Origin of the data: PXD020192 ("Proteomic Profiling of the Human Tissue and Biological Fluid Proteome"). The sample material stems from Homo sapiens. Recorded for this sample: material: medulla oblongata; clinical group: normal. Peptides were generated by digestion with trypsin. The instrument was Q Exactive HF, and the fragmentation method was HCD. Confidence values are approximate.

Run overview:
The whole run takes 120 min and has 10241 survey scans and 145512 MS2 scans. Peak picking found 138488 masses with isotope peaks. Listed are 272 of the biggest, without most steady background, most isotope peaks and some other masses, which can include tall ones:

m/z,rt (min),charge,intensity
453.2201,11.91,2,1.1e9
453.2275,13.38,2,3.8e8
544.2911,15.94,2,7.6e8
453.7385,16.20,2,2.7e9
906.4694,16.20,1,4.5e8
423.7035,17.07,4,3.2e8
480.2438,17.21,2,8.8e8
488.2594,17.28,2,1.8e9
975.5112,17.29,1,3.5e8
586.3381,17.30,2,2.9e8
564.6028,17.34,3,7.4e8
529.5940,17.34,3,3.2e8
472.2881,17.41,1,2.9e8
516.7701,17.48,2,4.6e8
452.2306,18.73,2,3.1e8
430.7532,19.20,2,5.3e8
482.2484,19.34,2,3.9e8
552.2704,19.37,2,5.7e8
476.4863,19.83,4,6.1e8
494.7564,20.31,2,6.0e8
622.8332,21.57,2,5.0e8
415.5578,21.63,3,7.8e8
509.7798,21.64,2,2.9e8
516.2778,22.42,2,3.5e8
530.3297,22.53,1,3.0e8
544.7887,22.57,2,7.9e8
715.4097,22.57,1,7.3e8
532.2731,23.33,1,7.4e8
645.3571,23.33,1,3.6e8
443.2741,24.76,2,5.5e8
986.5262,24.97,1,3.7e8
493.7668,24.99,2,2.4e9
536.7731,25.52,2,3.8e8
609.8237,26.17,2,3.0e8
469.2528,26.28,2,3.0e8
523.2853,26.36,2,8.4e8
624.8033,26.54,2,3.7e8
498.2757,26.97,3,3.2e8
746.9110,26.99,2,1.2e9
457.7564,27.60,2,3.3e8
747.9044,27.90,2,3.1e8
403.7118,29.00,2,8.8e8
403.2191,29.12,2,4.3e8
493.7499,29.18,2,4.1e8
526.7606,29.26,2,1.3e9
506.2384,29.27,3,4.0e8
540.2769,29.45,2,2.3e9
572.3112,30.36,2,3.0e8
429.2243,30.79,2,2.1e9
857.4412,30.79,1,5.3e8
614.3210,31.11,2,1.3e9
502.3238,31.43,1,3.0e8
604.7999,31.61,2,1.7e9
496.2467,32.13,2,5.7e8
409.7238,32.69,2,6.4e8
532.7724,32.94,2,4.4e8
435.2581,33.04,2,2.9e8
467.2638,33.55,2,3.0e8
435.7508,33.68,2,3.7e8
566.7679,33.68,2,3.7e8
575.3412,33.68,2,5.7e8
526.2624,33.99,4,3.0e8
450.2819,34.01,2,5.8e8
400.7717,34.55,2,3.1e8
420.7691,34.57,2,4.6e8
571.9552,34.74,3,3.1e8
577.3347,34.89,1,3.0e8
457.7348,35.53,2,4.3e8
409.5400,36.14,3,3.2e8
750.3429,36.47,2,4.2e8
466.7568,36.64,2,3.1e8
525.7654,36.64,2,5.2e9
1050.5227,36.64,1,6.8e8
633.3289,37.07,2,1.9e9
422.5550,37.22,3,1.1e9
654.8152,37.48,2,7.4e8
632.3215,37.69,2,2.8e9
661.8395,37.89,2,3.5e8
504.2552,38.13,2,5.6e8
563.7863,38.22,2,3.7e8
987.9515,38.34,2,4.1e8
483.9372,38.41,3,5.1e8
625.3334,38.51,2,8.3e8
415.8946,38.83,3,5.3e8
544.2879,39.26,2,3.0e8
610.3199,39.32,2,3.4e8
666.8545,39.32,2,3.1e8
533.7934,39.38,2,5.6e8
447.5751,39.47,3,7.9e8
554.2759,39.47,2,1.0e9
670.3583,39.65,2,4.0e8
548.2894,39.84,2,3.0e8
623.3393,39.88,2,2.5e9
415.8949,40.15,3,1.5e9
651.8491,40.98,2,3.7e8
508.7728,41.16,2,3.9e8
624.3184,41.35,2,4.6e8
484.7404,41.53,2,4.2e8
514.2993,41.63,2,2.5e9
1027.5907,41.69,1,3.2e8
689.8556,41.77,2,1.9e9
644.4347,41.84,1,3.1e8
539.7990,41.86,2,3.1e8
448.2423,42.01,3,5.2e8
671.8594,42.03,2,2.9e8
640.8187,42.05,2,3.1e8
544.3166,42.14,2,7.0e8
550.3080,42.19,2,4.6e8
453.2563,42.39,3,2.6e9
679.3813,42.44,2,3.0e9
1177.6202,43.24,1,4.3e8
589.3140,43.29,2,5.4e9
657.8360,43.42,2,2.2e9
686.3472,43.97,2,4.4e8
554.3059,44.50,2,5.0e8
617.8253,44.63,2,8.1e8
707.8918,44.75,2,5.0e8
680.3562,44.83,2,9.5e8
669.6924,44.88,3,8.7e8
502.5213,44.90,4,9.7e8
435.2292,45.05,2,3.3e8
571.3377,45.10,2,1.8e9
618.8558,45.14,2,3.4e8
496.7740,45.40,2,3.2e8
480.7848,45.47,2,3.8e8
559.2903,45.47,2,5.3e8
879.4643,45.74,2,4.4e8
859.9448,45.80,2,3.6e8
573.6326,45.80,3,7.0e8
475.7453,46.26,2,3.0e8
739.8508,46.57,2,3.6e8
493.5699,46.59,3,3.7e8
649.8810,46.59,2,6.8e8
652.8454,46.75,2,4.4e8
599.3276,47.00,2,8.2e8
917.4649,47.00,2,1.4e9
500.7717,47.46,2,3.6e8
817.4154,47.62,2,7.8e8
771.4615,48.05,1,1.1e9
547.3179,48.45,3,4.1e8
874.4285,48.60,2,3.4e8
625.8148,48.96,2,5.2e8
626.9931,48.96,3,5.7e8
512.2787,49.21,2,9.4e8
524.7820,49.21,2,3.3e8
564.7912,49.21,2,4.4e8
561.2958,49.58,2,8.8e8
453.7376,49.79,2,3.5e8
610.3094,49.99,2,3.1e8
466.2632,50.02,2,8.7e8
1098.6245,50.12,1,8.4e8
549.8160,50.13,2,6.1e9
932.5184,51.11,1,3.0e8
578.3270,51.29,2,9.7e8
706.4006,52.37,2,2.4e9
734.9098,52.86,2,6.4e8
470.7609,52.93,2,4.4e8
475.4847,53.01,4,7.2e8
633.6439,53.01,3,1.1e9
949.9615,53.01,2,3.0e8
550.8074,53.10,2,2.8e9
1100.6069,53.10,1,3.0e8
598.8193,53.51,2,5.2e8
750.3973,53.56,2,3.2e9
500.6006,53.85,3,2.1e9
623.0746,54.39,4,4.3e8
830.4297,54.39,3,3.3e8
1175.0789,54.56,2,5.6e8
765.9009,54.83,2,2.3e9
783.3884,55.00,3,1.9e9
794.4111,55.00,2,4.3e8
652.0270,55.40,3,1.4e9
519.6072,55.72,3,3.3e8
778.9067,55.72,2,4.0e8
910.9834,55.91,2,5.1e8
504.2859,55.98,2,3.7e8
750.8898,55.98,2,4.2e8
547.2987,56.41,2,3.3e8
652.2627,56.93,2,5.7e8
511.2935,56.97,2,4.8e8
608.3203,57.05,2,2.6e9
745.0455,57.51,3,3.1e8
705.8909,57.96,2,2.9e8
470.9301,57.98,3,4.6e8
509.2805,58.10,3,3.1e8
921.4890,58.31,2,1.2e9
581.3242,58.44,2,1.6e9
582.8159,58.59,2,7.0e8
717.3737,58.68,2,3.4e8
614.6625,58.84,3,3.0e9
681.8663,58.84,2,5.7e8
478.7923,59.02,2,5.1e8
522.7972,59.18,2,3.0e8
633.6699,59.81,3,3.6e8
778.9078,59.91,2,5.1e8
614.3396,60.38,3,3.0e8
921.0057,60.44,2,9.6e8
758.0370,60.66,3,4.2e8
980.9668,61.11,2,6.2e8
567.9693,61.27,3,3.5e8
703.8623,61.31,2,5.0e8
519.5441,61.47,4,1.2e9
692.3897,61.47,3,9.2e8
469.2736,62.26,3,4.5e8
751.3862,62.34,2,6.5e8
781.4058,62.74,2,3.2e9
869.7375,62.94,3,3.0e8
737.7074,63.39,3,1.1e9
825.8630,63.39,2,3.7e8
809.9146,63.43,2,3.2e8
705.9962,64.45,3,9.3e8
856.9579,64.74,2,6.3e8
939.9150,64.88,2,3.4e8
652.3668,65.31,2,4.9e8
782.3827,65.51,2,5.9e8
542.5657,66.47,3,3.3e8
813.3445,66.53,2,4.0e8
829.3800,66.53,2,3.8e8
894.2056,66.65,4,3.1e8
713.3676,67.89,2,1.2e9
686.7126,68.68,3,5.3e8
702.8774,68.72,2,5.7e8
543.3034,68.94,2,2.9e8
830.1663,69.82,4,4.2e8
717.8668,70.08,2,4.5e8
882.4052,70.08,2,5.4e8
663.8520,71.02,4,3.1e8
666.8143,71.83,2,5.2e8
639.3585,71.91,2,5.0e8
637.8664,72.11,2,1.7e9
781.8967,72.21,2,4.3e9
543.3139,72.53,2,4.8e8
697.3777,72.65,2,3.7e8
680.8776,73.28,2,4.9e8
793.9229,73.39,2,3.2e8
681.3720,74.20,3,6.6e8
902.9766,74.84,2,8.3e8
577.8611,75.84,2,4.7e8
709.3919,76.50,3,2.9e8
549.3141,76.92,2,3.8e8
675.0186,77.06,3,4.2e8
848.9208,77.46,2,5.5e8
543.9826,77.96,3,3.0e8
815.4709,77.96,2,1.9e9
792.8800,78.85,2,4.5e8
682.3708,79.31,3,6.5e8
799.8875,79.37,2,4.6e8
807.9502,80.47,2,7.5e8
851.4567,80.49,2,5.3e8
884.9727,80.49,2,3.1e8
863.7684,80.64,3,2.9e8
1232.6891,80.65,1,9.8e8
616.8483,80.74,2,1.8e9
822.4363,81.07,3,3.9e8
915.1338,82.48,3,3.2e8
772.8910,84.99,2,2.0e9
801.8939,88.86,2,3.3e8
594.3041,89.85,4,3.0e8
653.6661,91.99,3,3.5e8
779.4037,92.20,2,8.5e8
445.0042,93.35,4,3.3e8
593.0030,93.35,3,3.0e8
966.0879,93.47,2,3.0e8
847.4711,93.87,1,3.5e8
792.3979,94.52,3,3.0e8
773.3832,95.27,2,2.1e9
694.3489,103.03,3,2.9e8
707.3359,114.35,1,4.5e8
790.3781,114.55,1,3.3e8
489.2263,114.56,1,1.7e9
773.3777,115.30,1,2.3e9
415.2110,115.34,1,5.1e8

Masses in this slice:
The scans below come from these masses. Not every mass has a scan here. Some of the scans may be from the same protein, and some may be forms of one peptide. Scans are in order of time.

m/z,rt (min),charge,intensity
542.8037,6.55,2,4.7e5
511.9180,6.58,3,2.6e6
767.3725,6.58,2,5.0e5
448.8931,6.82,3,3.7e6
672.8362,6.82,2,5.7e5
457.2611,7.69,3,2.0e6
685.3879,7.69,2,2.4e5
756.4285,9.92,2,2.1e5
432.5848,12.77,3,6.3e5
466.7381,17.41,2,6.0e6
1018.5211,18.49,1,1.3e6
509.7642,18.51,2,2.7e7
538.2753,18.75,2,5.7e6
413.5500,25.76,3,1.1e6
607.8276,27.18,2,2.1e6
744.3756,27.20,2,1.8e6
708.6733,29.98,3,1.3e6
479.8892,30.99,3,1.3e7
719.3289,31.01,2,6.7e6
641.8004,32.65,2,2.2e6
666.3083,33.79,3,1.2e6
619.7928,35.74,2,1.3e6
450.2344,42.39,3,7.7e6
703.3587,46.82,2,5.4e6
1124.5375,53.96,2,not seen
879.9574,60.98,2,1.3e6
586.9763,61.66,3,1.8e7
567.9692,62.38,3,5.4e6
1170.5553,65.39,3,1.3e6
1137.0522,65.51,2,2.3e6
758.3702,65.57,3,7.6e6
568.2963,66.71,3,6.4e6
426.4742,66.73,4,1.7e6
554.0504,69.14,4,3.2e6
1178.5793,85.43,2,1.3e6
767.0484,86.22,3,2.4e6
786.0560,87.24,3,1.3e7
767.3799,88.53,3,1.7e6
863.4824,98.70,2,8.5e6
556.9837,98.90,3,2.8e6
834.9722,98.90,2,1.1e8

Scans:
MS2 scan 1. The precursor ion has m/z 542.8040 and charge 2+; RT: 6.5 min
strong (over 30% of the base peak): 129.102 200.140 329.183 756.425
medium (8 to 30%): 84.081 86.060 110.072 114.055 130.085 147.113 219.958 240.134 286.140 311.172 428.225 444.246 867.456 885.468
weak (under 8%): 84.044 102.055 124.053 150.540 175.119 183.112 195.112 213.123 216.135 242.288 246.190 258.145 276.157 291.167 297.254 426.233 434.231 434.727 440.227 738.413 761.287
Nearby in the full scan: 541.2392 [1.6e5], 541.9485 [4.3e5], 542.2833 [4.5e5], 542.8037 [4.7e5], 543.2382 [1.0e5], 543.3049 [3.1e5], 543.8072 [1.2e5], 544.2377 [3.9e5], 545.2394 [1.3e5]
Sequence: AKEPSKPAEK
Chance of being right: 0.99
Could also be: none found
Source protein: Neurofilament heavy polypeptide (NEFH, P12036)
Fragment matches: 129.10 -> y1-H2O | 756.43 -> y7 | 200.14 -> b2 | 329.18 -> b3 | 444.25 -> y4 | 84.08 -> immonium K-NH3 | 885.47 -> y8 | 867.46 -> y8-H2O | 147.11 -> y1 | 311.17 -> b3-H2O | 130.09 -> y1-NH3 | 738.41 -> b7 | 434.23 -> y8-H2O++ | 102.06 -> immonium E | 258.15 -> y2-H2O | 276.16 -> y2 | 426.23 -> b4 | 434.73 -> y8-NH3++ | 183.11 -> b2-NH3 | 84.04 -> immonium E-H2O | 216.14 -> SK internal

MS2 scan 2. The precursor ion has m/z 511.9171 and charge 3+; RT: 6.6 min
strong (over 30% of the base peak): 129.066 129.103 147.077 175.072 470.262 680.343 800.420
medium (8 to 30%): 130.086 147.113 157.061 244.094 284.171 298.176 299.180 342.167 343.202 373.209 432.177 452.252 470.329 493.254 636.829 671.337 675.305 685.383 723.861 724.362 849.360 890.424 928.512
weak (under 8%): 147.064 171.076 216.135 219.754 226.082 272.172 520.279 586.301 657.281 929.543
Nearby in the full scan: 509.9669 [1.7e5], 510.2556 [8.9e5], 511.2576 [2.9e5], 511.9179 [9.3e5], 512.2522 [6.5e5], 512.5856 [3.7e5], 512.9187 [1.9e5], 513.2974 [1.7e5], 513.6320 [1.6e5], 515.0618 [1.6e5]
Sequence: SSSTDQKDSKPPEK
Chance of being right: 0.99
Could also be: none found
Source protein: Neurofilament heavy polypeptide (NEFH, P12036)
Fragment matches: 470.26 -> y4 | 147.08 -> a2 | 129.10 -> y1-H2O | 680.34 -> y12++ | 175.07 -> b2 | 800.42 -> y7 | 147.11 -> y1 | 373.21 -> y3 | 244.09 -> b3-H2O | 928.51 -> y8 | 130.09 -> y1-NH3 | 685.38 -> y6 | 724.36 -> y13++ 13C | 636.83 -> y11++ | 723.86 -> y13++ | 157.06 -> b2-H2O | 849.36 -> b8 | 452.25 -> y4-H2O | 343.20 -> y6++ | 432.18 -> STDQ internal | 671.34 -> y12-H2O++ | 520.28 -> y9-NH3++ | 216.14 -> SK internal | 586.30 -> y10++

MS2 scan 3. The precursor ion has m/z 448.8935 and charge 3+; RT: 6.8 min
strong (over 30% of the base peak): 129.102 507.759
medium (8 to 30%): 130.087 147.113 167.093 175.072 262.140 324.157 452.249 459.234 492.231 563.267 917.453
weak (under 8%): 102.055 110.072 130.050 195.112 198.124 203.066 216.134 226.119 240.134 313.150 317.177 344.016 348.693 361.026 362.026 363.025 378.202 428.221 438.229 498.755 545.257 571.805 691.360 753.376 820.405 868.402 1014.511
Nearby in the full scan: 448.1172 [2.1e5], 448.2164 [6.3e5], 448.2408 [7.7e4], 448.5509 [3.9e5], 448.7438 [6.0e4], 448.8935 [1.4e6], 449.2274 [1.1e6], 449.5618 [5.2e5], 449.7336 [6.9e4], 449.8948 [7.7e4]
Sequence: DSKPPEKATEDK
Chance of being right: 0.99
Could also be: none found
Source protein: Neurofilament heavy polypeptide (NEFH, P12036)
Fragment matches: 129.10 -> y1-H2O | 507.76 -> y9++ | 147.11 -> y1 | 563.27 -> y5 | 262.14 -> y2 | 130.09 -> y1-NH3 | 492.23 -> y4 | 175.07 -> a2 | 459.23 -> y8++ | 917.45 -> y8 | 324.16 -> PPE internal | 452.25 -> KPPE internal | 216.13 -> SK internal | 691.36 -> y6 | 313.15 -> b3-H2O | 571.81 -> y10++ | 102.06 -> immonium E | 498.76 -> y9-H2O++ | 195.11 -> PP internal | 1014.51 -> y9 | 545.26 -> y5-H2O | 820.41 -> y7 | 203.07 -> b2 | 198.12 -> SK-H2O internal

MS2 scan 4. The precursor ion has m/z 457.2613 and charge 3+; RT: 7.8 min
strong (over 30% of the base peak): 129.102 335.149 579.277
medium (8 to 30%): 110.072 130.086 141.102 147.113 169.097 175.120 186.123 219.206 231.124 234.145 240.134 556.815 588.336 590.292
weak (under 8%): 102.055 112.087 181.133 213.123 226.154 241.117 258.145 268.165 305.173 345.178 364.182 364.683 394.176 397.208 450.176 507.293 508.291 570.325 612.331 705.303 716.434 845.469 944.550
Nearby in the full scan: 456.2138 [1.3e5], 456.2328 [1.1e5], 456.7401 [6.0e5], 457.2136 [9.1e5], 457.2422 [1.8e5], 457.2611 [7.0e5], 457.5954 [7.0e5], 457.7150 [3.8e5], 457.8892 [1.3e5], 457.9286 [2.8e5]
Sequence: KEPAVEKPKESK
Chance of being right: 0.99
Could also be: none found
Source protein: Neurofilament heavy polypeptide (NEFH, P12036)
Fragment matches: 129.10 -> y1-H2O | 240.13 -> b2-H2O | 588.34 -> y5 | 169.10 -> b3-H2O++ | 556.82 -> y10++ | 234.15 -> y2 | 147.11 -> y1 | 130.09 -> y1-NH3 | 397.21 -> EPAV internal | 102.06 -> immonium E | 716.43 -> y6 | 845.47 -> y7 | 508.29 -> y9++ | 258.15 -> b2 | 241.12 -> b2-NH3 | 268.17 -> PAV internal | 345.18 -> y3-H2O | 507.29 -> b5-H2O | 570.33 -> y5-H2O | 944.55 -> y8 | 612.33 -> b11++

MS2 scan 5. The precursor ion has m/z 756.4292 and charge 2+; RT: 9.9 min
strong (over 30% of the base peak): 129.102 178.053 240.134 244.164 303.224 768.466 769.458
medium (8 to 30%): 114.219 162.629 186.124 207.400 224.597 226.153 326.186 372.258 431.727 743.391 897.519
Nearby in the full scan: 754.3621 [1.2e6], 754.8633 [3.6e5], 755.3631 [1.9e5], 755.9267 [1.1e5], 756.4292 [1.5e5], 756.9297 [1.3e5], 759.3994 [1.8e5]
Sequence: VEEKKEPAVEKPK via the M+1 peak
Chance of being right: 0.90
Could also be: none found
Source protein: Neurofilament heavy polypeptide (NEFH, P12036)
Fragment matches: 244.16 -> y2 | 129.10 -> y1-H2O | 768.47 -> y7 | 743.39 -> b6 | 372.26 -> y3 | 226.15 -> y2-H2O

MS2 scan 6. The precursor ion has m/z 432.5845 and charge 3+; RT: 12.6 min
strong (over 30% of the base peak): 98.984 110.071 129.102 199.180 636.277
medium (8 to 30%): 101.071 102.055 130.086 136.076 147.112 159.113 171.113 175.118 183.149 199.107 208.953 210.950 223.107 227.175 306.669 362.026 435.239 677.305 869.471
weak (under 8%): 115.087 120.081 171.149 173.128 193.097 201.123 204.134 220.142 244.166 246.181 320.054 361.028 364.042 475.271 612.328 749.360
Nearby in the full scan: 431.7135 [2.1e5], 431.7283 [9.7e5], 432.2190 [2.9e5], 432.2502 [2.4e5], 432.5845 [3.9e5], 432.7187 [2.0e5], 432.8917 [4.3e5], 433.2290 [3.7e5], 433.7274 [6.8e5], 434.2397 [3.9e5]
Sequence: KVPTPEKEAPAK via the M+1 peak
Chance of being right: 0.60
Could also be: none found
Source protein: Neurofilament heavy polypeptide (NEFH, P12036), if the peptide is right
Fragment matches: 129.10 -> y1-H2O | 147.11 -> y1 | 130.09 -> y1-NH3 | 869.47 -> y8 | 435.24 -> y8++ | 102.06 -> immonium E | 201.12 -> y2-NH3

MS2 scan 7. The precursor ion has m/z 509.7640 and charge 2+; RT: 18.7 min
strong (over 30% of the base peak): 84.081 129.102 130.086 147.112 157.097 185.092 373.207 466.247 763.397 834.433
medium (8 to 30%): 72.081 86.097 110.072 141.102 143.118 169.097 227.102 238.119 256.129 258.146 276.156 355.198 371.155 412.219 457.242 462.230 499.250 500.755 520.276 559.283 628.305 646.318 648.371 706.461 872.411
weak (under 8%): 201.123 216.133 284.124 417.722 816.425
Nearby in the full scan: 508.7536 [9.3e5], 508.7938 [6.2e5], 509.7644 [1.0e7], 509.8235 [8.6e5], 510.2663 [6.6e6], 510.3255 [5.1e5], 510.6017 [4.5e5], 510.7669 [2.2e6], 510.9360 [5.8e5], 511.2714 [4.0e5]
Sequence: SPADKFPEK
Chance of being right: 0.99
Could also be: none found
Source protein: Neurofilament heavy polypeptide (NEFH, P12036)
Fragment matches: 157.10 -> a2 | 129.10 -> y1-H2O | 466.25 -> y8++ | 185.09 -> b2 | 147.11 -> y1 | 373.21 -> y3 | 834.43 -> y7 | 763.40 -> y6 | 84.08 -> immonium K-NH3 | 130.09 -> y1-NH3 | 520.28 -> y4 | 646.32 -> b6 | 256.13 -> b3 | 648.37 -> y5 | 371.16 -> b4 | 559.28 -> PADKF internal | 500.76 -> p-H2O++ | 872.41 -> b8 | 628.31 -> b6-H2O | 238.12 -> b3-H2O | 169.10 -> PA internal | 227.10 -> PE internal | 462.23 -> ADKF internal | 258.15 -> y2-H2O | 276.16 -> y2 | 499.25 -> b5 | 355.20 -> y3-H2O | 141.10 -> PA-CO internal | 457.24 -> y8-H2O++ | 412.22 -> PADK internal | 417.72 -> y7++ | 284.12 -> PAD internal | 816.43 -> y7-H2O

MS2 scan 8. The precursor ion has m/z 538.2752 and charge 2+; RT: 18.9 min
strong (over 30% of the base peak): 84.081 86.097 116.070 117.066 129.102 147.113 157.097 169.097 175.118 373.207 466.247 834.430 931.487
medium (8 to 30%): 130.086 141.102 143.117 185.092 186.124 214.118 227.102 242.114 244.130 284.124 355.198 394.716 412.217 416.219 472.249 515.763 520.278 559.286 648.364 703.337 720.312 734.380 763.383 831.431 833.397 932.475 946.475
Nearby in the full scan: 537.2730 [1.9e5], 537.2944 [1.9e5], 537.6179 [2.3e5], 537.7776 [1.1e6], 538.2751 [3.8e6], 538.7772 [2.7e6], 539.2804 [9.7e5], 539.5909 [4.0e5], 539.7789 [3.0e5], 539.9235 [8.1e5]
Relative to scan 7, the neutral mass is about 57.02 Da heavier. Shared peaks include that scan's y1, y3, y4, y5, y7 and y8++. Shifted by that mass: that scan's b2 to 242.11, b6 to 703.34.
Sequence: [Carbamidomethyl]-SPADKFPEK
Chance of being right: 0.80
Could also be: none found
Source protein: Neurofilament heavy polypeptide (NEFH, P12036), if the peptide is right
Fragment matches: 129.10 -> y1-H2O | 84.08 -> immonium K-NH3 | 466.25 -> y8++ | 117.07 -> a1 | 373.21 -> y3 | 147.11 -> y1 | 834.43 -> y7 | 931.49 -> y8 | 130.09 -> y1-NH3 | 214.12 -> a2 | 520.28 -> y4 | 559.29 -> PADKF internal | 242.11 -> b2 | 703.34 -> b6 | 284.12 -> PAD internal | 648.36 -> y5 | 412.22 -> PADK internal | 355.20 -> y3-H2O

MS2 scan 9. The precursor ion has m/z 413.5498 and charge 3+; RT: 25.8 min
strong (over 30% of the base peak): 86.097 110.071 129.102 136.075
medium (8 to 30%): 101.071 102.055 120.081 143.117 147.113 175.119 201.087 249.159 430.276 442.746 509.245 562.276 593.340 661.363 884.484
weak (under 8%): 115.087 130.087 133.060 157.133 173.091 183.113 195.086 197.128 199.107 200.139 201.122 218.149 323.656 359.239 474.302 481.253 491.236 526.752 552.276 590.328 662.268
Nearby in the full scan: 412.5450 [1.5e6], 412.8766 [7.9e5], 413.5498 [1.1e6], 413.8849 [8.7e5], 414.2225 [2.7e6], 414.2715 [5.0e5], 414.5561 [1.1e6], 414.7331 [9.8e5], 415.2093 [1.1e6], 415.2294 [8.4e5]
Sequence: HGGGSLHYALAR
Chance of being right: 0.99
Could also be: none found
Source protein: Neurofilament heavy polypeptide (NEFH, P12036)
Fragment matches: 86.10 -> immonium L/I | 110.07 -> immonium H | 136.08 -> immonium Y | 175.12 -> y1 | 593.34 -> y5 | 509.25 -> b6 | 430.28 -> y4 | 491.24 -> b6-H2O | 481.25 -> a6 | 201.12 -> SL internal | 183.11 -> SL-H2O internal | 323.66 -> b7++ | 195.09 -> b2 | 359.24 -> y3

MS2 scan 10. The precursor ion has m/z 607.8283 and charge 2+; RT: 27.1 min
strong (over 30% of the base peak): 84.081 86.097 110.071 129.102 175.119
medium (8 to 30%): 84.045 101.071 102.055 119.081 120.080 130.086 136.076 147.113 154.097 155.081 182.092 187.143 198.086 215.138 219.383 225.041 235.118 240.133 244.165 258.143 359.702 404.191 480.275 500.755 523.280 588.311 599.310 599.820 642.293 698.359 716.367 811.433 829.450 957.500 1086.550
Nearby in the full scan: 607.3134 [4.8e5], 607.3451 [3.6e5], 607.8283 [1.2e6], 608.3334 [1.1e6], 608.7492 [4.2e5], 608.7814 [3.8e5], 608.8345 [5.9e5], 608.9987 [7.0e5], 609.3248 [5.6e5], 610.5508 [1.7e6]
Sequence: KEQLQALNDR
Chance of being right: 0.99
Could also be: none found
Source protein: Neurofilament heavy polypeptide (NEFH, P12036)
Fragment matches: 84.08 -> immonium K-NH3 | 86.10 -> immonium L/I | 175.12 -> y1 | 84.05 -> immonium E-H2O | 957.50 -> y8 | 1086.55 -> y9 | 599.31 -> p-NH3++ | 829.45 -> y7 | 716.37 -> y6 | 101.07 -> immonium Q | 102.06 -> immonium E | 240.13 -> b2-H2O | 588.31 -> y5 | 811.43 -> y7-H2O | 698.36 -> y6-H2O | 258.14 -> b2 | 404.19 -> y3

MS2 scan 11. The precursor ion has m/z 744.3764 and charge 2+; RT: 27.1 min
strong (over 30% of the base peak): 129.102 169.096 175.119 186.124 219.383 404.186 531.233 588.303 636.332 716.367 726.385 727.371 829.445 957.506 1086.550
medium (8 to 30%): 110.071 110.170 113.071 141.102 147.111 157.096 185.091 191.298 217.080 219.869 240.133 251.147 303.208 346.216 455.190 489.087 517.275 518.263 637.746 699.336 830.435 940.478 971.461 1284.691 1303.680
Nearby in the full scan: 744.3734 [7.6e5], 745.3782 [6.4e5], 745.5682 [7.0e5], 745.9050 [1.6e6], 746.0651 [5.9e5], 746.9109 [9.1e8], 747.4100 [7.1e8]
Compared with scan 10, the neutral mass is about 273.10 Da heavier. The two peak together, so the shorter may have broken off the longer in the ion source. Recurring here: scan 10's y1, y3, y5, y6, y7, y8 and y9. Shifted by that mass: that scan's b2 to 531.23 (b4 here).
Sequence: SEK[Carbamidomethyl]EQLQALNDR
Chance of being right: 0.75
Could also be: none found
Source protein: Neurofilament heavy polypeptide (NEFH, P12036), if the peptide is right
Fragment matches: 1086.55 -> y9 | 829.45 -> y7 | 716.37 -> y6 | 175.12 -> y1 | 957.51 -> y8 | 588.30 -> y5 | 636.33 -> y10++ | 531.23 -> b4 | 404.19 -> y3 | 517.28 -> y4 | 940.48 -> y8-NH3 | 699.34 -> y6-NH3 | 971.46 -> b8 | 217.08 -> b2

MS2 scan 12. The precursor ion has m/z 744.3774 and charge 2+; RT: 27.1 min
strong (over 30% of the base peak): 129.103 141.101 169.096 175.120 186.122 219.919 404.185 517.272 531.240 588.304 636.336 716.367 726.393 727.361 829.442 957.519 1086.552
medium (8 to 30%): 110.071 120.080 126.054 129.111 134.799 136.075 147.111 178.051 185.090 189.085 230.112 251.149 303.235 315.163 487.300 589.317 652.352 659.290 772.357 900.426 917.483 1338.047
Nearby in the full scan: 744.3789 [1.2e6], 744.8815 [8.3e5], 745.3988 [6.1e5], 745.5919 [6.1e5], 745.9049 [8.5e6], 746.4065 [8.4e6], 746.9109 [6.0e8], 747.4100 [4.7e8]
Sequence: SEK[Carbamidomethyl]EQLQALNDR
Chance of being right: 0.40
Could also be: [Carbamidomethyl]-SEKEQLQALNDR [0.35]
The fragments leave the site open.
Source protein: Neurofilament heavy polypeptide (NEFH, P12036), if the peptide is right
Fragment matches for the first candidate: 957.52 -> y8 | 1086.55 -> y9 | 716.37 -> y6 | 175.12 -> y1 | 829.44 -> y7 | 588.30 -> y5 | 531.24 -> b4 | 517.27 -> y4 | 636.34 -> y10++ | 404.19 -> y3 | 189.09 -> a2 | 659.29 -> b5 | 900.43 -> b7 | 315.16 -> EK[Carbamidomethyl] internal

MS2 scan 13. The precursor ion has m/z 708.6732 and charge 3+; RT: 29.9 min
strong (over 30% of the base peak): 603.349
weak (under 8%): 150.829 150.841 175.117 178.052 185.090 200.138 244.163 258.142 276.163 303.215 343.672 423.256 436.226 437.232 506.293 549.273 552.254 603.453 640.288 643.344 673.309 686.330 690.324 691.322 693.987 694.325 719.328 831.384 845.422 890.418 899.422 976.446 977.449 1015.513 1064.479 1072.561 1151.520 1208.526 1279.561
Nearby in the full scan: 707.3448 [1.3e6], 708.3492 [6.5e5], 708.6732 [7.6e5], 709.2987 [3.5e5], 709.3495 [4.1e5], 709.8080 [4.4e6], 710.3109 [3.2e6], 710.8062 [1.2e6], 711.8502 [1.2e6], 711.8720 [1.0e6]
Sequence: KGGAGGTRSAAGSSSGFHSWTR via the M+2 peak
Chance of being right: 0.90
Could also be: none found
Source protein: Neurofilament heavy polypeptide (NEFH, P12036)
Fragment matches: 686.33 -> y5 | 549.27 -> y4 | 175.12 -> y1 | 1279.56 -> y12 | 977.45 -> y8 | 890.42 -> y7 | 1208.53 -> y11 | 1064.48 -> y9 | 276.16 -> y2 | 1151.52 -> y10 | 719.33 -> y14++ | 343.67 -> y5++ | 640.29 -> y12++

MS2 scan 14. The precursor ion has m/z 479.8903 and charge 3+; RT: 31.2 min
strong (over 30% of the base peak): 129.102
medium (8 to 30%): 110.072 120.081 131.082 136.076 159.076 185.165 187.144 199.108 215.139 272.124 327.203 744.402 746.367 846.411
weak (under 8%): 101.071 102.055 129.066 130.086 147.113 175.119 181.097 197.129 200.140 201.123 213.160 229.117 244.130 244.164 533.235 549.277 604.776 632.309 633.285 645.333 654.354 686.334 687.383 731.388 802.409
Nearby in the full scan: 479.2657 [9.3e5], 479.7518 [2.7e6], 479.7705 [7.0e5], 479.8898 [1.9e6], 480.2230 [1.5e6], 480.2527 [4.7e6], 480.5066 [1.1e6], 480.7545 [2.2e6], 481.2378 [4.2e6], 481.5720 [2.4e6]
Sequence: SAAGSSSGFHSWTR
Chance of being right: 0.90
Could also be: none found
Source protein: Neurofilament heavy polypeptide (NEFH, P12036)
Fragment matches: 131.08 -> a2 | 120.08 -> immonium F | 159.08 -> b2 | 110.07 -> immonium H | 175.12 -> y1 | 549.28 -> y4 | 686.33 -> y5 | 604.78 -> y11++

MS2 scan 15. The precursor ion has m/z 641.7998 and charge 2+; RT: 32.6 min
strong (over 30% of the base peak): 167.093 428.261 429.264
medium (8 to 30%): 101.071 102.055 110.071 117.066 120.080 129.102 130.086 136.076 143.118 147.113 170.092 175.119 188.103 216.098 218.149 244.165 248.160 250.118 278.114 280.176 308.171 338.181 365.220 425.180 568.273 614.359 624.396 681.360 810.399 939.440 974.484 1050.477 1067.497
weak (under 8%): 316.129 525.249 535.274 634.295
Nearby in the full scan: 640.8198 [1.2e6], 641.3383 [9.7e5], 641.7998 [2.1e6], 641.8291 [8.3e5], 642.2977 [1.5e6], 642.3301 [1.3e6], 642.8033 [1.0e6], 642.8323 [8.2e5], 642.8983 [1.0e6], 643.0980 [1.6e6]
Sequence: [Carbamidomethyl]-SAQEEITEYR
Chance of being right: 0.60
Could also be: none found
Source protein: Neurofilament heavy polypeptide (NEFH, P12036), if the peptide is right
Fragment matches: 188.10 -> a2 | 1067.50 -> y8 | 939.44 -> y7 | 175.12 -> y1 | 810.40 -> y6 | 117.07 -> a1 | 216.10 -> b2 | 101.07 -> immonium Q | 568.27 -> y4 | 136.08 -> immonium Y | 681.36 -> y5 | 102.06 -> immonium E | 338.18 -> y2 | 1050.48 -> y8-NH3 | 525.25 -> y8-H2O++

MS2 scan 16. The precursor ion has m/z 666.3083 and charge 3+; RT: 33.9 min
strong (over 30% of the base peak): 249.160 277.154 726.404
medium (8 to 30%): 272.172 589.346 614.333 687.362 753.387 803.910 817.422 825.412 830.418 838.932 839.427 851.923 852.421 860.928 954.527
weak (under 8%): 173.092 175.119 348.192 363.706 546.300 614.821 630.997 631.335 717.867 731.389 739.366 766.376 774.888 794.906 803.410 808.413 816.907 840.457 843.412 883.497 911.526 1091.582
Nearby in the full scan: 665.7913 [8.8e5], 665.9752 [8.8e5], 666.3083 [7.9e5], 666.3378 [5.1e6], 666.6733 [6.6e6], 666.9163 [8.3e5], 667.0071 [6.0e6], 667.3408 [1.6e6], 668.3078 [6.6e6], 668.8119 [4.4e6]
Sequence: GGAGGTRSAAGSSSGFHSWTR via the M+3 peak
Chance of being right: 0.60
Could also be: M[Oxidation]EDEGLWDMFVKDIPR [0.05]
The fragments do not clearly separate these candidates.
Source protein: Neurofilament heavy polypeptide (NEFH, P12036), if the peptide is right
Fragment matches for the first candidate: 825.41 -> b11-H2O | 843.41 -> b11 | 175.12 -> y1

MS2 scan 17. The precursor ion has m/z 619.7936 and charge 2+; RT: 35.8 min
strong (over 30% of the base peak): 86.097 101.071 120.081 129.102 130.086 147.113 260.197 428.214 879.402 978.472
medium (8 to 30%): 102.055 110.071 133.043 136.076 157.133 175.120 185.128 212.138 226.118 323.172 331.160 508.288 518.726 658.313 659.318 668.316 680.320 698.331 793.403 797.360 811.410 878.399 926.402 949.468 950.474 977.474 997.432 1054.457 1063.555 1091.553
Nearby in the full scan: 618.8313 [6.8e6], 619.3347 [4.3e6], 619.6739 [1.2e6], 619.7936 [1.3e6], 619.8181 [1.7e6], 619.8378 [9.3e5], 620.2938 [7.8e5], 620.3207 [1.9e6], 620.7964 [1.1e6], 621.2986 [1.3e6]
Sequence: ALQEEC[Carbamidomethyl]GYLR
Chance of being right: 0.99
Could also be: none found
Source protein: Neurofilament heavy polypeptide (NEFH, P12036)
Fragment matches: 86.10 -> immonium L/I | 101.07 -> immonium Q | 157.13 -> a2 | 926.40 -> y7 | 175.12 -> y1 | 136.08 -> immonium Y | 518.73 -> y8-H2O++ | 797.36 -> y6 | 668.32 -> y5 | 1054.46 -> y8 | 133.04 -> immonium C(cam) | 185.13 -> b2 | 508.29 -> y4 | 102.06 -> immonium E

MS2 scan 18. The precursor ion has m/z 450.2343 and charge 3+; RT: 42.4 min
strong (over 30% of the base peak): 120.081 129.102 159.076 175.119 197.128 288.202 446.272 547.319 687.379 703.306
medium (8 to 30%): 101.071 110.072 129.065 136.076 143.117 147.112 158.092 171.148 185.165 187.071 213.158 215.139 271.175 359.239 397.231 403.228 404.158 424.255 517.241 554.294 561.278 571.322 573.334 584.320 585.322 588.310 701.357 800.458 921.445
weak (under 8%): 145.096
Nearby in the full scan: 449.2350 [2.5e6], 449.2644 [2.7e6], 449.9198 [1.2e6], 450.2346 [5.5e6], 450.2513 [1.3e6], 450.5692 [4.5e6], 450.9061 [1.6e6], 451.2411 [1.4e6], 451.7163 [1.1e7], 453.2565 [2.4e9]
Sequence: DALKC[Carbamidomethyl]DVTSALR
Chance of being right: 0.99
Could also be: none found
Source protein: Neurofilament heavy polypeptide (NEFH, P12036)
Fragment matches: 288.20 -> y2 | 547.32 -> y5 | 446.27 -> y4 | 175.12 -> y1 | 159.08 -> a2 | 703.31 -> b6 | 187.07 -> b2 | 359.24 -> y3 | 271.18 -> y2-NH3 | 404.16 -> KC[Carbamidomethyl]D internal | 517.24 -> LKC[Carbamidomethyl]D internal | 921.45 -> y8 | 158.09 -> y1-NH3

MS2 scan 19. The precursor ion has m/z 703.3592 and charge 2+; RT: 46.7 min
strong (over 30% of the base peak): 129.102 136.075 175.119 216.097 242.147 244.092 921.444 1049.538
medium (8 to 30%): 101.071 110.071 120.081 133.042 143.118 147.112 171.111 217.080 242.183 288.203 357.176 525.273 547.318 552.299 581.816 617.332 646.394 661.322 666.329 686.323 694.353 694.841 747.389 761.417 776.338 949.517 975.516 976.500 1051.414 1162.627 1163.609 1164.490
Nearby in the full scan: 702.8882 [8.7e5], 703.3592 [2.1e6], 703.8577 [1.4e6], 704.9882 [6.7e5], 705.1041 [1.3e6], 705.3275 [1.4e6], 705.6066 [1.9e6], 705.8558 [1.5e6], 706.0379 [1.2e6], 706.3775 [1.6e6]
Compared with scan 18, this peptide measures about 57.02 Da heavier. The peaks in common include that scan's y1, y2, y5 and y8. Moved by the same mass: that scan's b2 to 244.09.
Sequence: [Carbamidomethyl]-DALKC[Carbamidomethyl]DVTSALR
Chance of being right: 0.85
Could also be: none found
Source protein: Neurofilament heavy polypeptide (NEFH, P12036)
Fragment matches: 244.09 -> b2 | 921.44 -> y8 | 1049.54 -> y9 | 216.10 -> a2 | 175.12 -> y1 | 525.27 -> y9++ | 761.42 -> y7 | 1162.63 -> y10 | 617.33 -> y11++ | 288.20 -> y2 | 581.82 -> y10++ | 547.32 -> y5 | 357.18 -> b3 | 694.35 -> p-H2O++ | 133.04 -> immonium C(cam) | 694.84 -> p-NH3++

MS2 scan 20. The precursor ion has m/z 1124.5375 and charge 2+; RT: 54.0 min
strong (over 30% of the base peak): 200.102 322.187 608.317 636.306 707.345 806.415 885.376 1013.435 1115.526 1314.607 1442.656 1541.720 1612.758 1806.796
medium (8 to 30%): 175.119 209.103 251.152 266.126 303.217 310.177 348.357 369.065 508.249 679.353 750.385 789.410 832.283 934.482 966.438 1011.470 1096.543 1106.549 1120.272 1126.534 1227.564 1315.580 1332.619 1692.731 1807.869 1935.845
Sequence: AQLEGHAVQSTLQSEEW[Dioxidation]FR
Chance of being right: 0.85
Could also be: none found
Source protein: Neurofilament heavy polypeptide (NEFH, P12036)
Fragment matches: 707.35 -> b7 | 1541.72 -> y12 | 1612.76 -> y13 | 1442.66 -> y11 | 1314.61 -> y10 | 636.31 -> b6 | 806.42 -> b8 | 885.38 -> y6 | 322.19 -> y2 | 608.32 -> a6 | 200.10 -> b2 | 1013.44 -> y7 | 1115.53 -> p-H2O++ | 934.48 -> b9 | 679.35 -> a7 | 175.12 -> y1 | 1126.53 -> y8 | 209.10 -> HA internal | 1227.56 -> y9 | 266.13 -> GHA internal

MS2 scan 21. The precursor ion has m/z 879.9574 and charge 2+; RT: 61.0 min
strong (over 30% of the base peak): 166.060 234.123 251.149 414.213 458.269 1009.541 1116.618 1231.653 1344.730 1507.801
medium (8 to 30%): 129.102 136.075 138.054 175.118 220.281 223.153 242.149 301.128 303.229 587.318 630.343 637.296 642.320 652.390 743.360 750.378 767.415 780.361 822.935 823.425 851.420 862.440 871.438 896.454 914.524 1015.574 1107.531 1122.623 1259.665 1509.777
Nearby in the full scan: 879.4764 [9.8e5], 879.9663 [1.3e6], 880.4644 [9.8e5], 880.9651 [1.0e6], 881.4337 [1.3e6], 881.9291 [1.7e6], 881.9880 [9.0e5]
Sequence: LEQEHLLEDIAH[Carbamidomethyl]VR
Chance of being right: 0.70
Could also be: none found
Source protein: Neurofilament heavy polypeptide (NEFH, P12036), if the peptide is right
Fragment matches: 1009.54 -> y8 | 750.38 -> b6 | 637.30 -> b5 | 1122.62 -> y9 | 175.12 -> y1 | 896.45 -> y7 | 1259.67 -> y10 | 652.39 -> y5 | 823.43 -> y13++ | 767.42 -> y6 | 743.36 -> b12++ | 871.44 -> p-NH3++ | 1107.53 -> b9 | 630.34 -> y10++

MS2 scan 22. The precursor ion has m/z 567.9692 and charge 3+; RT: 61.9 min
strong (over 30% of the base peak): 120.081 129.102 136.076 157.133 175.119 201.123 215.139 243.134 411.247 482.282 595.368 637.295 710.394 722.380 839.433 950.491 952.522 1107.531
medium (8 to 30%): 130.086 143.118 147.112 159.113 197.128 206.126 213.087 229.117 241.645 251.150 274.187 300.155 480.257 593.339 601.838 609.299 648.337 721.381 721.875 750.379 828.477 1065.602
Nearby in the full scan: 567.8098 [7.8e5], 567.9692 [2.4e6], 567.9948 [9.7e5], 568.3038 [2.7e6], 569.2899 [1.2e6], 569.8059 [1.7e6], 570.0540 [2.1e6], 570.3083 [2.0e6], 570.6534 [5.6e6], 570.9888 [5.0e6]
Sequence: LEQEHLLEDIAHVR
Chance of being right: 0.99
Could also be: none found
Source protein: Neurofilament heavy polypeptide (NEFH, P12036)
Fragment matches: 482.28 -> y4 | 215.14 -> a2 | 952.52 -> y8 | 839.43 -> y7 | 722.38 -> a6 | 175.12 -> y1 | 710.39 -> y6 | 411.25 -> y3 | 595.37 -> y5 | 243.13 -> b2 | 1107.53 -> b9 | 201.12 -> DI-CO internal | 637.30 -> b5 | 601.84 -> y10++ | 750.38 -> b6 | 1065.60 -> y9 | 721.88 -> y12-NH3++ | 300.16 -> DIA internal | 721.38 -> y12-H2O++ | 229.12 -> DI internal | 274.19 -> y2 | 206.13 -> y3++ | 251.15 -> HL internal | 241.65 -> y4++ | 609.30 -> a5

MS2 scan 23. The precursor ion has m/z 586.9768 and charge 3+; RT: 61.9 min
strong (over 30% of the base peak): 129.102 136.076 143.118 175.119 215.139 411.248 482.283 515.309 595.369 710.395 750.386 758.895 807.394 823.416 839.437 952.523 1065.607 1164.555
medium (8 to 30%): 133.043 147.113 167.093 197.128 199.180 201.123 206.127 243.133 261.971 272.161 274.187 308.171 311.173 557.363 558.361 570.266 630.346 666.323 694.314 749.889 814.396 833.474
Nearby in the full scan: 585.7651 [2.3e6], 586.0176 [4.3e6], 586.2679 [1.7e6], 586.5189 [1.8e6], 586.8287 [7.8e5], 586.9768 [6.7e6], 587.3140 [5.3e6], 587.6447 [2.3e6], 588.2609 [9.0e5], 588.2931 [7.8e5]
Compared with scan 22, this peptide measures about 57.02 Da heavier. The peaks in common include scan 22's y3, y3++, y4, y5, y6, y7, y8 and y9. Shifted by that mass, divided by the ion's charge: that scan's b5 to 694.31, b6 to 807.39, b9 to 1164.56, y10++ to 630.35.
Sequence: LEQEH[Carbamidomethyl]LLEDIAHVR
Chance of being right: 0.75
Could also be: none found
Source protein: Neurofilament heavy polypeptide (NEFH, P12036), if the peptide is right
Fragment matches: 482.28 -> y4 | 952.52 -> y8 | 839.44 -> y7 | 215.14 -> a2 | 411.25 -> y3 | 710.40 -> y6 | 175.12 -> y1 | 595.37 -> y5 | 1065.61 -> y9 | 823.42 -> y13++ | 758.90 -> y12++ | 750.39 -> y12-NH3++ | 1164.56 -> b9 | 807.39 -> b6 | 694.31 -> b5 | 243.13 -> b2 | 630.35 -> y10++ | 206.13 -> y3++ | 274.19 -> y2 | 308.17 -> H[Carbamidomethyl]L internal | 666.32 -> b11-NH3++ | 749.89 -> y12-H2O++

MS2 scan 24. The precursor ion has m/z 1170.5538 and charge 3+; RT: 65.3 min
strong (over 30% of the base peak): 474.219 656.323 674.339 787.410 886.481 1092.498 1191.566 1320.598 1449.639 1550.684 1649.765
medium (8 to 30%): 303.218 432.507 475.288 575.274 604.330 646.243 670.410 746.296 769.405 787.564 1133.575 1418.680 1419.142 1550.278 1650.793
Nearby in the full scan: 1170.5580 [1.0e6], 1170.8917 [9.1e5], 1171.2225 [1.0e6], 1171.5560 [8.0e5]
Sequence: SEKETVIVEEQTEETQVTEEVTEEEEKEAK
Chance of being right: 0.90
Could also be: none found
Source protein: Neurofilament heavy polypeptide (NEFH, P12036)
Fragment matches: 1550.68 -> y13 | 1092.50 -> y9 | 674.34 -> b6 | 787.41 -> b7 | 886.48 -> b8 | 474.22 -> b4 | 1649.77 -> y14 | 1191.57 -> y10 | 1320.60 -> y11 | 656.32 -> b6-H2O | 1449.64 -> y12 | 604.33 -> y5 | 575.27 -> b5 | 1418.68 -> y24++ | 475.29 -> y4 | 769.41 -> b7-H2O

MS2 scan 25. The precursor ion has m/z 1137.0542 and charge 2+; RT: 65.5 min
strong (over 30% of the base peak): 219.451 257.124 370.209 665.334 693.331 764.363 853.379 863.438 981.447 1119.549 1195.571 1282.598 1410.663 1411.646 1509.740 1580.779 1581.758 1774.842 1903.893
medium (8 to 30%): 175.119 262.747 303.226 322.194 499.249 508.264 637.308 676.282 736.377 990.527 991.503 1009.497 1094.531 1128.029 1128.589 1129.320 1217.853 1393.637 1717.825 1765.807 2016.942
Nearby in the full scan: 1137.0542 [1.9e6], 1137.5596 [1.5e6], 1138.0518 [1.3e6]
Sequence: [Carbamidomethyl]-AQLEGHAVQSTLQSEEWFR
Chance of being right: 0.75
Could also be: none found
Source protein: Neurofilament heavy polypeptide (NEFH, P12036), if the peptide is right
Fragment matches: 1580.78 -> y13 | 764.36 -> b7 | 693.33 -> b6 | 1410.66 -> y11 | 1509.74 -> y12 | 257.12 -> b2 | 863.44 -> b8 | 1774.84 -> y15 | 1282.60 -> y10 | 853.38 -> y6 | 981.45 -> y7 | 665.33 -> a6 | 1195.57 -> y9 | 1903.89 -> y16 | 370.21 -> b3 | 736.38 -> a7 | 1094.53 -> y8 | 1717.83 -> y14 | 175.12 -> y1 | 991.50 -> b9 | 508.26 -> y3 | 637.31 -> y4 | 2016.94 -> y17 | 1393.64 -> y11-NH3 | 1128.03 -> p-H2O++ | 1765.81 -> b16 | 322.19 -> y2 | 499.25 -> b4

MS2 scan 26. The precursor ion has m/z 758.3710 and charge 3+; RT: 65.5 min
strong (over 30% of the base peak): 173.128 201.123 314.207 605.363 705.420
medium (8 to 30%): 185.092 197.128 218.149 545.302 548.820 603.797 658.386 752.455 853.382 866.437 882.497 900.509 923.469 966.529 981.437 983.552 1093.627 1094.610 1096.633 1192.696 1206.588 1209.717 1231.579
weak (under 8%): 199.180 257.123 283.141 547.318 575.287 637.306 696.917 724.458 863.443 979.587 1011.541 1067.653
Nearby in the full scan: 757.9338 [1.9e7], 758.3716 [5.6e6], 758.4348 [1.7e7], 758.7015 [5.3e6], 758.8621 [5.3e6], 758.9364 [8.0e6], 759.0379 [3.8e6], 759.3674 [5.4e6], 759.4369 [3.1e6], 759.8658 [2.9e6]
Sequence: [Carbamidomethyl]-AQLEGHAVQSTLQSEEWFR
Chance of being right: 0.35
Could also be: none found
Source protein: Neurofilament heavy polypeptide (NEFH, P12036), if the peptide is right
Fragment matches: 853.38 -> y6 | 981.44 -> y7 | 257.12 -> b2 | 637.31 -> y4

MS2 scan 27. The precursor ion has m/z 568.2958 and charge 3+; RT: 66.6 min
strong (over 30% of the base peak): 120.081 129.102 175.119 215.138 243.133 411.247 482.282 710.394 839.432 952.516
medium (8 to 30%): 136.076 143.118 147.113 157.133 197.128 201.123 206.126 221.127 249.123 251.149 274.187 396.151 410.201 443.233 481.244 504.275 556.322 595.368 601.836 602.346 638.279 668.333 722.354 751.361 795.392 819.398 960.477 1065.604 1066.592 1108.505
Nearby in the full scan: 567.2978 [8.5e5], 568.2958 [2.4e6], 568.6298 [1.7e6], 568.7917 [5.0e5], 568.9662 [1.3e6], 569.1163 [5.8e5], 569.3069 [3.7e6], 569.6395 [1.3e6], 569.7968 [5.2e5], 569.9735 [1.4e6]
Against scan 22, the neutral mass is about 0.98 Da heavier. Recurring here: that scan's y3++, y4, y5, y6, y7, y8, y9 and y10++. Moved by the same mass: that scan's b5 to 638.28, b6 to 751.36, b9 to 1108.51.
Sequence: LEQ[Deamidated]EHLLEDIAHVR
Chance of being right: 0.95
Could also be: none found
Source protein: Neurofilament heavy polypeptide (NEFH, P12036)
Fragment matches: 215.14 -> a2 | 482.28 -> y4 | 952.52 -> y8 | 839.43 -> y7 | 411.25 -> y3 | 243.13 -> b2 | 710.39 -> y6 | 175.12 -> y1 | 595.37 -> y5 | 1065.60 -> y9 | 638.28 -> b5 | 1108.51 -> b9 | 601.84 -> y10++ | 751.36 -> b6 | 795.39 -> y13++ | 722.35 -> y12-NH3++ | 396.15 -> Q[Deamidated]EH internal | 206.13 -> y3++ | 251.15 -> HL internal | 274.19 -> y2

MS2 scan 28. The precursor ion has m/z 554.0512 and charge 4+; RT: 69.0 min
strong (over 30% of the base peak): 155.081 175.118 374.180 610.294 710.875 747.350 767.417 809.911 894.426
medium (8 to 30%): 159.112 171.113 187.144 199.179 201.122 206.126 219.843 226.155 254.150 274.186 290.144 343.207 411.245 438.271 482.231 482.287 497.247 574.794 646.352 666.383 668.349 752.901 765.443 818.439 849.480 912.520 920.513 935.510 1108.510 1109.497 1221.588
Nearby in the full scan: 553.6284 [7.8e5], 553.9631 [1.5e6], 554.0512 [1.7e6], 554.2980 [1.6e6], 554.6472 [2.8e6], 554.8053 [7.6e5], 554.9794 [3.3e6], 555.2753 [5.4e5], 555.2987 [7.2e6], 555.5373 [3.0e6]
Sequence: [Carbamidomethyl]-GQLRLEQEHLLEDIAHVR
Chance of being right: 0.20
Could also be: GQLRLEQEH[Carbamidomethyl]LLEDIAHVR [0.10]
The fragments leave the site open.
Source protein: Neurofilament heavy polypeptide (NEFH, P12036), if the peptide is right
Fragment matches for the first candidate: 175.12 -> y1 | 809.91 -> b13++ | 482.29 -> y4 | 411.25 -> y3 | 574.79 -> b9++ | 274.19 -> y2 | 206.13 -> y3++

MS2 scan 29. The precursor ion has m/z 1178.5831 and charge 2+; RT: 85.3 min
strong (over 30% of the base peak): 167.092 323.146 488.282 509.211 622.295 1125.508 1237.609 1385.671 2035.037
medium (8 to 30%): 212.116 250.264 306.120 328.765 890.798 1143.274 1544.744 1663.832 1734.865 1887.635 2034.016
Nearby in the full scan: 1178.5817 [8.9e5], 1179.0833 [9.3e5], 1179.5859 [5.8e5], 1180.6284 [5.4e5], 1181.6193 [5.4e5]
Sequence: [Carbamidomethyl]-HQADIASYQEAIQQLDAELR
Chance of being right: 0.20
Could also be: H[Carbamidomethyl]QADIASYQEAIQQLDAELR [0.20]
The fragments leave the site open.
Source protein: Neurofilament heavy polypeptide (NEFH, P12036), if the peptide is right
Fragment matches for the first candidate: 167.09 -> a1 | 323.15 -> b2 | 509.21 -> b4 | 622.30 -> b5 | 488.28 -> y4 | 1734.87 -> y15 | 2034.02 -> y18 | 1663.83 -> y14 | 306.12 -> b2-NH3

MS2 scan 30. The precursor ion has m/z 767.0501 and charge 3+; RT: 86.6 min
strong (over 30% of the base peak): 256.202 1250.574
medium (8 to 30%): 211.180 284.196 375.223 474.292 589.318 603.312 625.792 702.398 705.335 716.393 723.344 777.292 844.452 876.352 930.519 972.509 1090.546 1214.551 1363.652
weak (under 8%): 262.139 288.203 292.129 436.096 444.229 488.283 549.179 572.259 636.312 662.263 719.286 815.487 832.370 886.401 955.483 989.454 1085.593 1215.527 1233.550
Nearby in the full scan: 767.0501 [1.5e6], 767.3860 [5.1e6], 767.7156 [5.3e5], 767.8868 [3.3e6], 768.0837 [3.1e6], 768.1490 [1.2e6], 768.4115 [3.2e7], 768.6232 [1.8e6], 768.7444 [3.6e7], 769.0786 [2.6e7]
Sequence: HQADIASYQEAIQQLDAELR
Chance of being right: 0.99
Could also be: none found
Source protein: Neurofilament heavy polypeptide (NEFH, P12036)
Fragment matches: 972.51 -> y8 | 844.45 -> y7 | 1214.55 -> b11 | 603.31 -> y5 | 723.34 -> b7 | 716.39 -> y6 | 705.34 -> b7-H2O | 955.48 -> y8-NH3 | 636.31 -> b6 | 1085.59 -> y9 | 288.20 -> y2 | 572.26 -> b10++ | 886.40 -> b8 | 488.28 -> y4

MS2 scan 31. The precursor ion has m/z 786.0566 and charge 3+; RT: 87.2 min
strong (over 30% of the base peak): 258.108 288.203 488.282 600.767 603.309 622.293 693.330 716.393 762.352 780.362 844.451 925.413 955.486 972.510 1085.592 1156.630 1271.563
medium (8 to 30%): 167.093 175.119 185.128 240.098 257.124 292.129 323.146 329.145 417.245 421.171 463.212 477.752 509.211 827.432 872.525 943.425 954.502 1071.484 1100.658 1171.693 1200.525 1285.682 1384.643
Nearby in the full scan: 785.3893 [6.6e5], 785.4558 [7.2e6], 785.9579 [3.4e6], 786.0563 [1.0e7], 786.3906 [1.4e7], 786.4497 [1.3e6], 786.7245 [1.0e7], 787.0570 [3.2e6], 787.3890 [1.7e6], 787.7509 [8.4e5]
Against scan 30, this peptide measures about 57.02 Da heavier. Recurring here: that scan's y2, y4, y5, y6, y7, y8 and y9. Moved by the same mass, divided by the ion's charge: scan 30's b6 to 693.33, b7 to 780.36, b8 to 943.43, b10++ to 600.77, b11 to 1271.56.
Sequence: H[Carbamidomethyl]QADIASYQEAIQQLDAELR
Chance of being right: 0.50
Could also be: [Carbamidomethyl]-HQADIASYQEAIQQLDAELR [0.20]
The fragments leave the site open.
Source protein: Neurofilament heavy polypeptide (NEFH, P12036), if the peptide is right
Fragment matches for the first candidate: 972.51 -> y8 | 844.45 -> y7 | 693.33 -> b6 | 762.35 -> b7-H2O | 780.36 -> b7 | 716.39 -> y6 | 603.31 -> y5 | 1085.59 -> y9 | 488.28 -> y4 | 622.29 -> b5 | 1271.56 -> b11 | 955.49 -> y8-NH3 | 288.20 -> y2 | 925.41 -> b8-H2O | 1156.63 -> y10 | 600.77 -> b10++ | 258.11 -> QE internal | 509.21 -> b4 | 292.13 -> YQ internal | 1285.68 -> y11 | 943.43 -> b8 | 463.21 -> b8-H2O++ | 1200.53 -> b10 | 1071.48 -> b9 | 323.15 -> b2 | 175.12 -> y1 | 240.10 -> QE-H2O internal | 954.50 -> y8-H2O | 167.09 -> a1 | 1384.64 -> b12 | 417.25 -> y3 | 477.75 -> y8-H2O++ | 827.43 -> y7-NH3 | 329.15 -> QEA internal | 421.17 -> YQE internal | 185.13 -> IA internal | 257.12 -> QQ internal

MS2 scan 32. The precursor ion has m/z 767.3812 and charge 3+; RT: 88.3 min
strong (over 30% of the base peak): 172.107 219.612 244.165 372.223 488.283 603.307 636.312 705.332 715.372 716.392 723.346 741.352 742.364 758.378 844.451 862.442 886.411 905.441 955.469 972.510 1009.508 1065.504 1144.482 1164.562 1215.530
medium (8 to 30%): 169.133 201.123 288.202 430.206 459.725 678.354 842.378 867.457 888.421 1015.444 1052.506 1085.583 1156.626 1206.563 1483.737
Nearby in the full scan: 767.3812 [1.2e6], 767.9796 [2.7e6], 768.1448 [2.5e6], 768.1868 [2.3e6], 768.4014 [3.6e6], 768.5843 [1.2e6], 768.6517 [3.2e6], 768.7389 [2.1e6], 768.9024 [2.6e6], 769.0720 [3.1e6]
Compared with scan 30, this peptide measures about 0.99 Da heavier. Recurring here: that scan's b8, y2, y4, y5, y6, y7, y8 and y9. Shifted by that mass: scan 30's b11 to 1215.53.
Sequence: HQADIASYQ[Deamidated]EAIQQLDAELR
Chance of being right: 0.98
Could also be: none found
Source protein: Neurofilament heavy polypeptide (NEFH, P12036)
Fragment matches: 972.51 -> y8 | 955.47 -> y8-NH3 | 844.45 -> y7 | 636.31 -> b6 | 603.31 -> y5 | 705.33 -> b7-H2O | 716.39 -> y6 | 1215.53 -> b11 | 723.35 -> b7 | 488.28 -> y4 | 1144.48 -> b10 | 886.41 -> b8 | 1085.58 -> y9 | 288.20 -> y2 | 1015.44 -> b9 | 1156.63 -> y10

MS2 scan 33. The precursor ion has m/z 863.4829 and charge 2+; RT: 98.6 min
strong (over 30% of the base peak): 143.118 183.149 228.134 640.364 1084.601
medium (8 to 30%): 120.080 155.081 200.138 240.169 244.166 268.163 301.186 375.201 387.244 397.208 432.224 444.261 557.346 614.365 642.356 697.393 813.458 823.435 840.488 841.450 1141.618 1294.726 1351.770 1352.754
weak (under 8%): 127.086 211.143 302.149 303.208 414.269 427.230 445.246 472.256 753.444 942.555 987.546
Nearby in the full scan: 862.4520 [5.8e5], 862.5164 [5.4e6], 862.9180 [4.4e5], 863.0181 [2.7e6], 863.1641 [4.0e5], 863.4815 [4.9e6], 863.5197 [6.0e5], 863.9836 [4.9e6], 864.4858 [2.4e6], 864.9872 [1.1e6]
Sequence: [Carbamidomethyl]-IGFGPIPFSLPEGLPK
Chance of being right: 0.70
Could also be: none found
Source protein: Neurofilament heavy polypeptide (NEFH, P12036), if the peptide is right
Fragment matches: 1084.60 -> y10 | 143.12 -> a1 | 228.13 -> b2 | 640.36 -> y6 | 183.15 -> PI-CO internal | 432.22 -> b4 | 244.17 -> y2 | 375.20 -> b3 | 120.08 -> immonium F | 614.37 -> a6 | 1351.77 -> y13 | 1294.73 -> y12 | 840.49 -> y8 | 397.21 -> LPEG internal | 642.36 -> b6 | 155.08 -> GP internal | 200.14 -> a2 | 268.16 -> GPI internal | 753.44 -> y7 | 127.09 -> GP-CO internal | 414.27 -> y4 | 302.15 -> FGP internal | 445.25 -> IPFS internal | 987.55 -> y9 | 211.14 -> PI internal

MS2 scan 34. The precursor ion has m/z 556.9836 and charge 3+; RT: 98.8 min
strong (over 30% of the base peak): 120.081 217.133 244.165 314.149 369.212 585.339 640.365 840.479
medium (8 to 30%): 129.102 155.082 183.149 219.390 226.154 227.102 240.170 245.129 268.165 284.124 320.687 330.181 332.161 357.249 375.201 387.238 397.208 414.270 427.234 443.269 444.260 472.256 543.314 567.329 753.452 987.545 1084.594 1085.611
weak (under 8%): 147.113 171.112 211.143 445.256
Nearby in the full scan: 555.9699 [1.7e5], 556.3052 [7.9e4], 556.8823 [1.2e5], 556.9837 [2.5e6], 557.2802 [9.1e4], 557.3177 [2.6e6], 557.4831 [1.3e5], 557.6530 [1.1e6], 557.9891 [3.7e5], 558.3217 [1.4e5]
Sequence: IGFGPIPFSLPEGLPK
Chance of being right: 0.99
Could also be: none found
Source protein: Neurofilament heavy polypeptide (NEFH, P12036)
Fragment matches: 640.37 -> y6 | 244.17 -> y2 | 120.08 -> immonium F | 585.34 -> b6 | 840.48 -> y8 | 217.13 -> PF-CO internal | 314.15 -> PFS-H2O internal | 397.21 -> LPEG internal | 183.15 -> PI-CO internal | 284.12 -> PEG internal | 472.26 -> b5 | 444.26 -> a5 | 987.55 -> y9 | 320.69 -> y6++ | 332.16 -> PFS internal | 245.13 -> PF internal | 1084.59 -> y10 | 414.27 -> y4 | 226.15 -> y2-H2O | 375.20 -> b4 | 129.10 -> y1-H2O | 155.08 -> GP internal | 543.31 -> y5 | 268.17 -> GPI internal | 227.10 -> PE internal | 567.33 -> b6-H2O | 753.45 -> y7 | 357.25 -> y3 | 171.11 -> b2 | 147.11 -> y1 | 211.14 -> PI internal

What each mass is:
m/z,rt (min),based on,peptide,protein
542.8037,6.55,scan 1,AKEPSKPAEK,NEFH
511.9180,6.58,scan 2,SSSTDQKDSKPPEK,NEFH
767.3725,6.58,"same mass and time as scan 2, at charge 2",SSSTDQKDSKPPEK,NEFH
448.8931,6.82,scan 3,DSKPPEKATEDK,NEFH
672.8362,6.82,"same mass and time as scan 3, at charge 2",DSKPPEKATEDK,NEFH
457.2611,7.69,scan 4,KEPAVEKPKESK,NEFH
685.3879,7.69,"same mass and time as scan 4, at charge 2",KEPAVEKPKESK,NEFH
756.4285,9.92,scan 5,VEEKKEPAVEKPK via the M+1 peak,NEFH
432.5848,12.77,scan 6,KVPTPEKEAPAK via the M+1 peak (uncertain),"NEFH, if the peptide is right"
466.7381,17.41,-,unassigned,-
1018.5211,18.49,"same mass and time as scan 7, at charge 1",SPADKFPEK,NEFH
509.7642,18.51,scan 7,SPADKFPEK,NEFH
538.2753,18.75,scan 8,[Carbamidomethyl]-SPADKFPEK (uncertain),"NEFH, if the peptide is right"
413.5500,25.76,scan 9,HGGGSLHYALAR,NEFH
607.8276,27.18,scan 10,KEQLQALNDR,NEFH
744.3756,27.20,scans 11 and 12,SEK[Carbamidomethyl]EQLQALNDR (uncertain),"NEFH, if the peptide is right"
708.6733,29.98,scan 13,KGGAGGTRSAAGSSSGFHSWTR via the M+2 peak,NEFH
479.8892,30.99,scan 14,SAAGSSSGFHSWTR,NEFH
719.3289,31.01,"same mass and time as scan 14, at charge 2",SAAGSSSGFHSWTR,NEFH
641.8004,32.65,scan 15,[Carbamidomethyl]-SAQEEITEYR (uncertain),"NEFH, if the peptide is right"
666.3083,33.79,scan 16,GGAGGTRSAAGSSSGFHSWTR via the M+3 peak (uncertain),"NEFH, if the peptide is right"
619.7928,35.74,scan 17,ALQEEC[Carbamidomethyl]GYLR,NEFH
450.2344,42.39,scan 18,DALKC[Carbamidomethyl]DVTSALR,NEFH
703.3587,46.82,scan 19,[Carbamidomethyl]-DALKC[Carbamidomethyl]DVTSALR,NEFH
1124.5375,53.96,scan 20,AQLEGHAVQSTLQSEEW[Dioxidation]FR,NEFH
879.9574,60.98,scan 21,LEQEHLLEDIAH[Carbamidomethyl]VR (uncertain),"NEFH, if the peptide is right"
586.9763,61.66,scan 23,LEQEH[Carbamidomethyl]LLEDIAHVR (uncertain),"NEFH, if the peptide is right"
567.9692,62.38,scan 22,LEQEHLLEDIAHVR,NEFH
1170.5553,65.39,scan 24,SEKETVIVEEQTEETQVTEEVTEEEEKEAK,NEFH
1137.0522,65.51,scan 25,[Carbamidomethyl]-AQLEGHAVQSTLQSEEWFR (uncertain),"NEFH, if the peptide is right"
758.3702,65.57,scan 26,[Carbamidomethyl]-AQLEGHAVQSTLQSEEWFR (only a guess),"NEFH, if the peptide is right"
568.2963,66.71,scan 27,LEQ[Deamidated]EHLLEDIAHVR,NEFH
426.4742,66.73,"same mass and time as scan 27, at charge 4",LEQ[Deamidated]EHLLEDIAHVR,NEFH
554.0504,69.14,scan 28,[Carbamidomethyl]-GQLRLEQEHLLEDIAHVR (only a guess),"NEFH, if the peptide is right"
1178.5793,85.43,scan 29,[Carbamidomethyl]-HQADIASYQEAIQQLDAELR (only a guess),"NEFH, if the peptide is right"
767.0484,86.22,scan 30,HQADIASYQEAIQQLDAELR,NEFH
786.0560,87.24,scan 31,H[Carbamidomethyl]QADIASYQEAIQQLDAELR (uncertain),"NEFH, if the peptide is right"
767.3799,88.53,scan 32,HQADIASYQ[Deamidated]EAIQQLDAELR,NEFH
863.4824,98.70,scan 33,[Carbamidomethyl]-IGFGPIPFSLPEGLPK (uncertain),"NEFH, if the peptide is right"
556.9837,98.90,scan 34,IGFGPIPFSLPEGLPK,NEFH
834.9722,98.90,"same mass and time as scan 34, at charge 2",IGFGPIPFSLPEGLPK,NEFH

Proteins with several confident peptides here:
- Scans 1, 2, 3, 4, 5, 7, 9, 10, 13, 14, 17, 18, 19, 20, 22, 24, 27, 30, 32 and 34: 17 peptides of Neurofilament heavy polypeptide (NEFH, P12036). These scans cover residues 19-52, 98-107, 169-182, 222-231, 261-272, 276-294, 353-372, 413-428, 450-479, 776-784, 874-889, 938-947 and 997-1015 of its 1020 residues. Scans 6, 8, 11, 12, 15, 16, 21, 23, 25, 26, 28, 29, 31 and 33 may belong here too.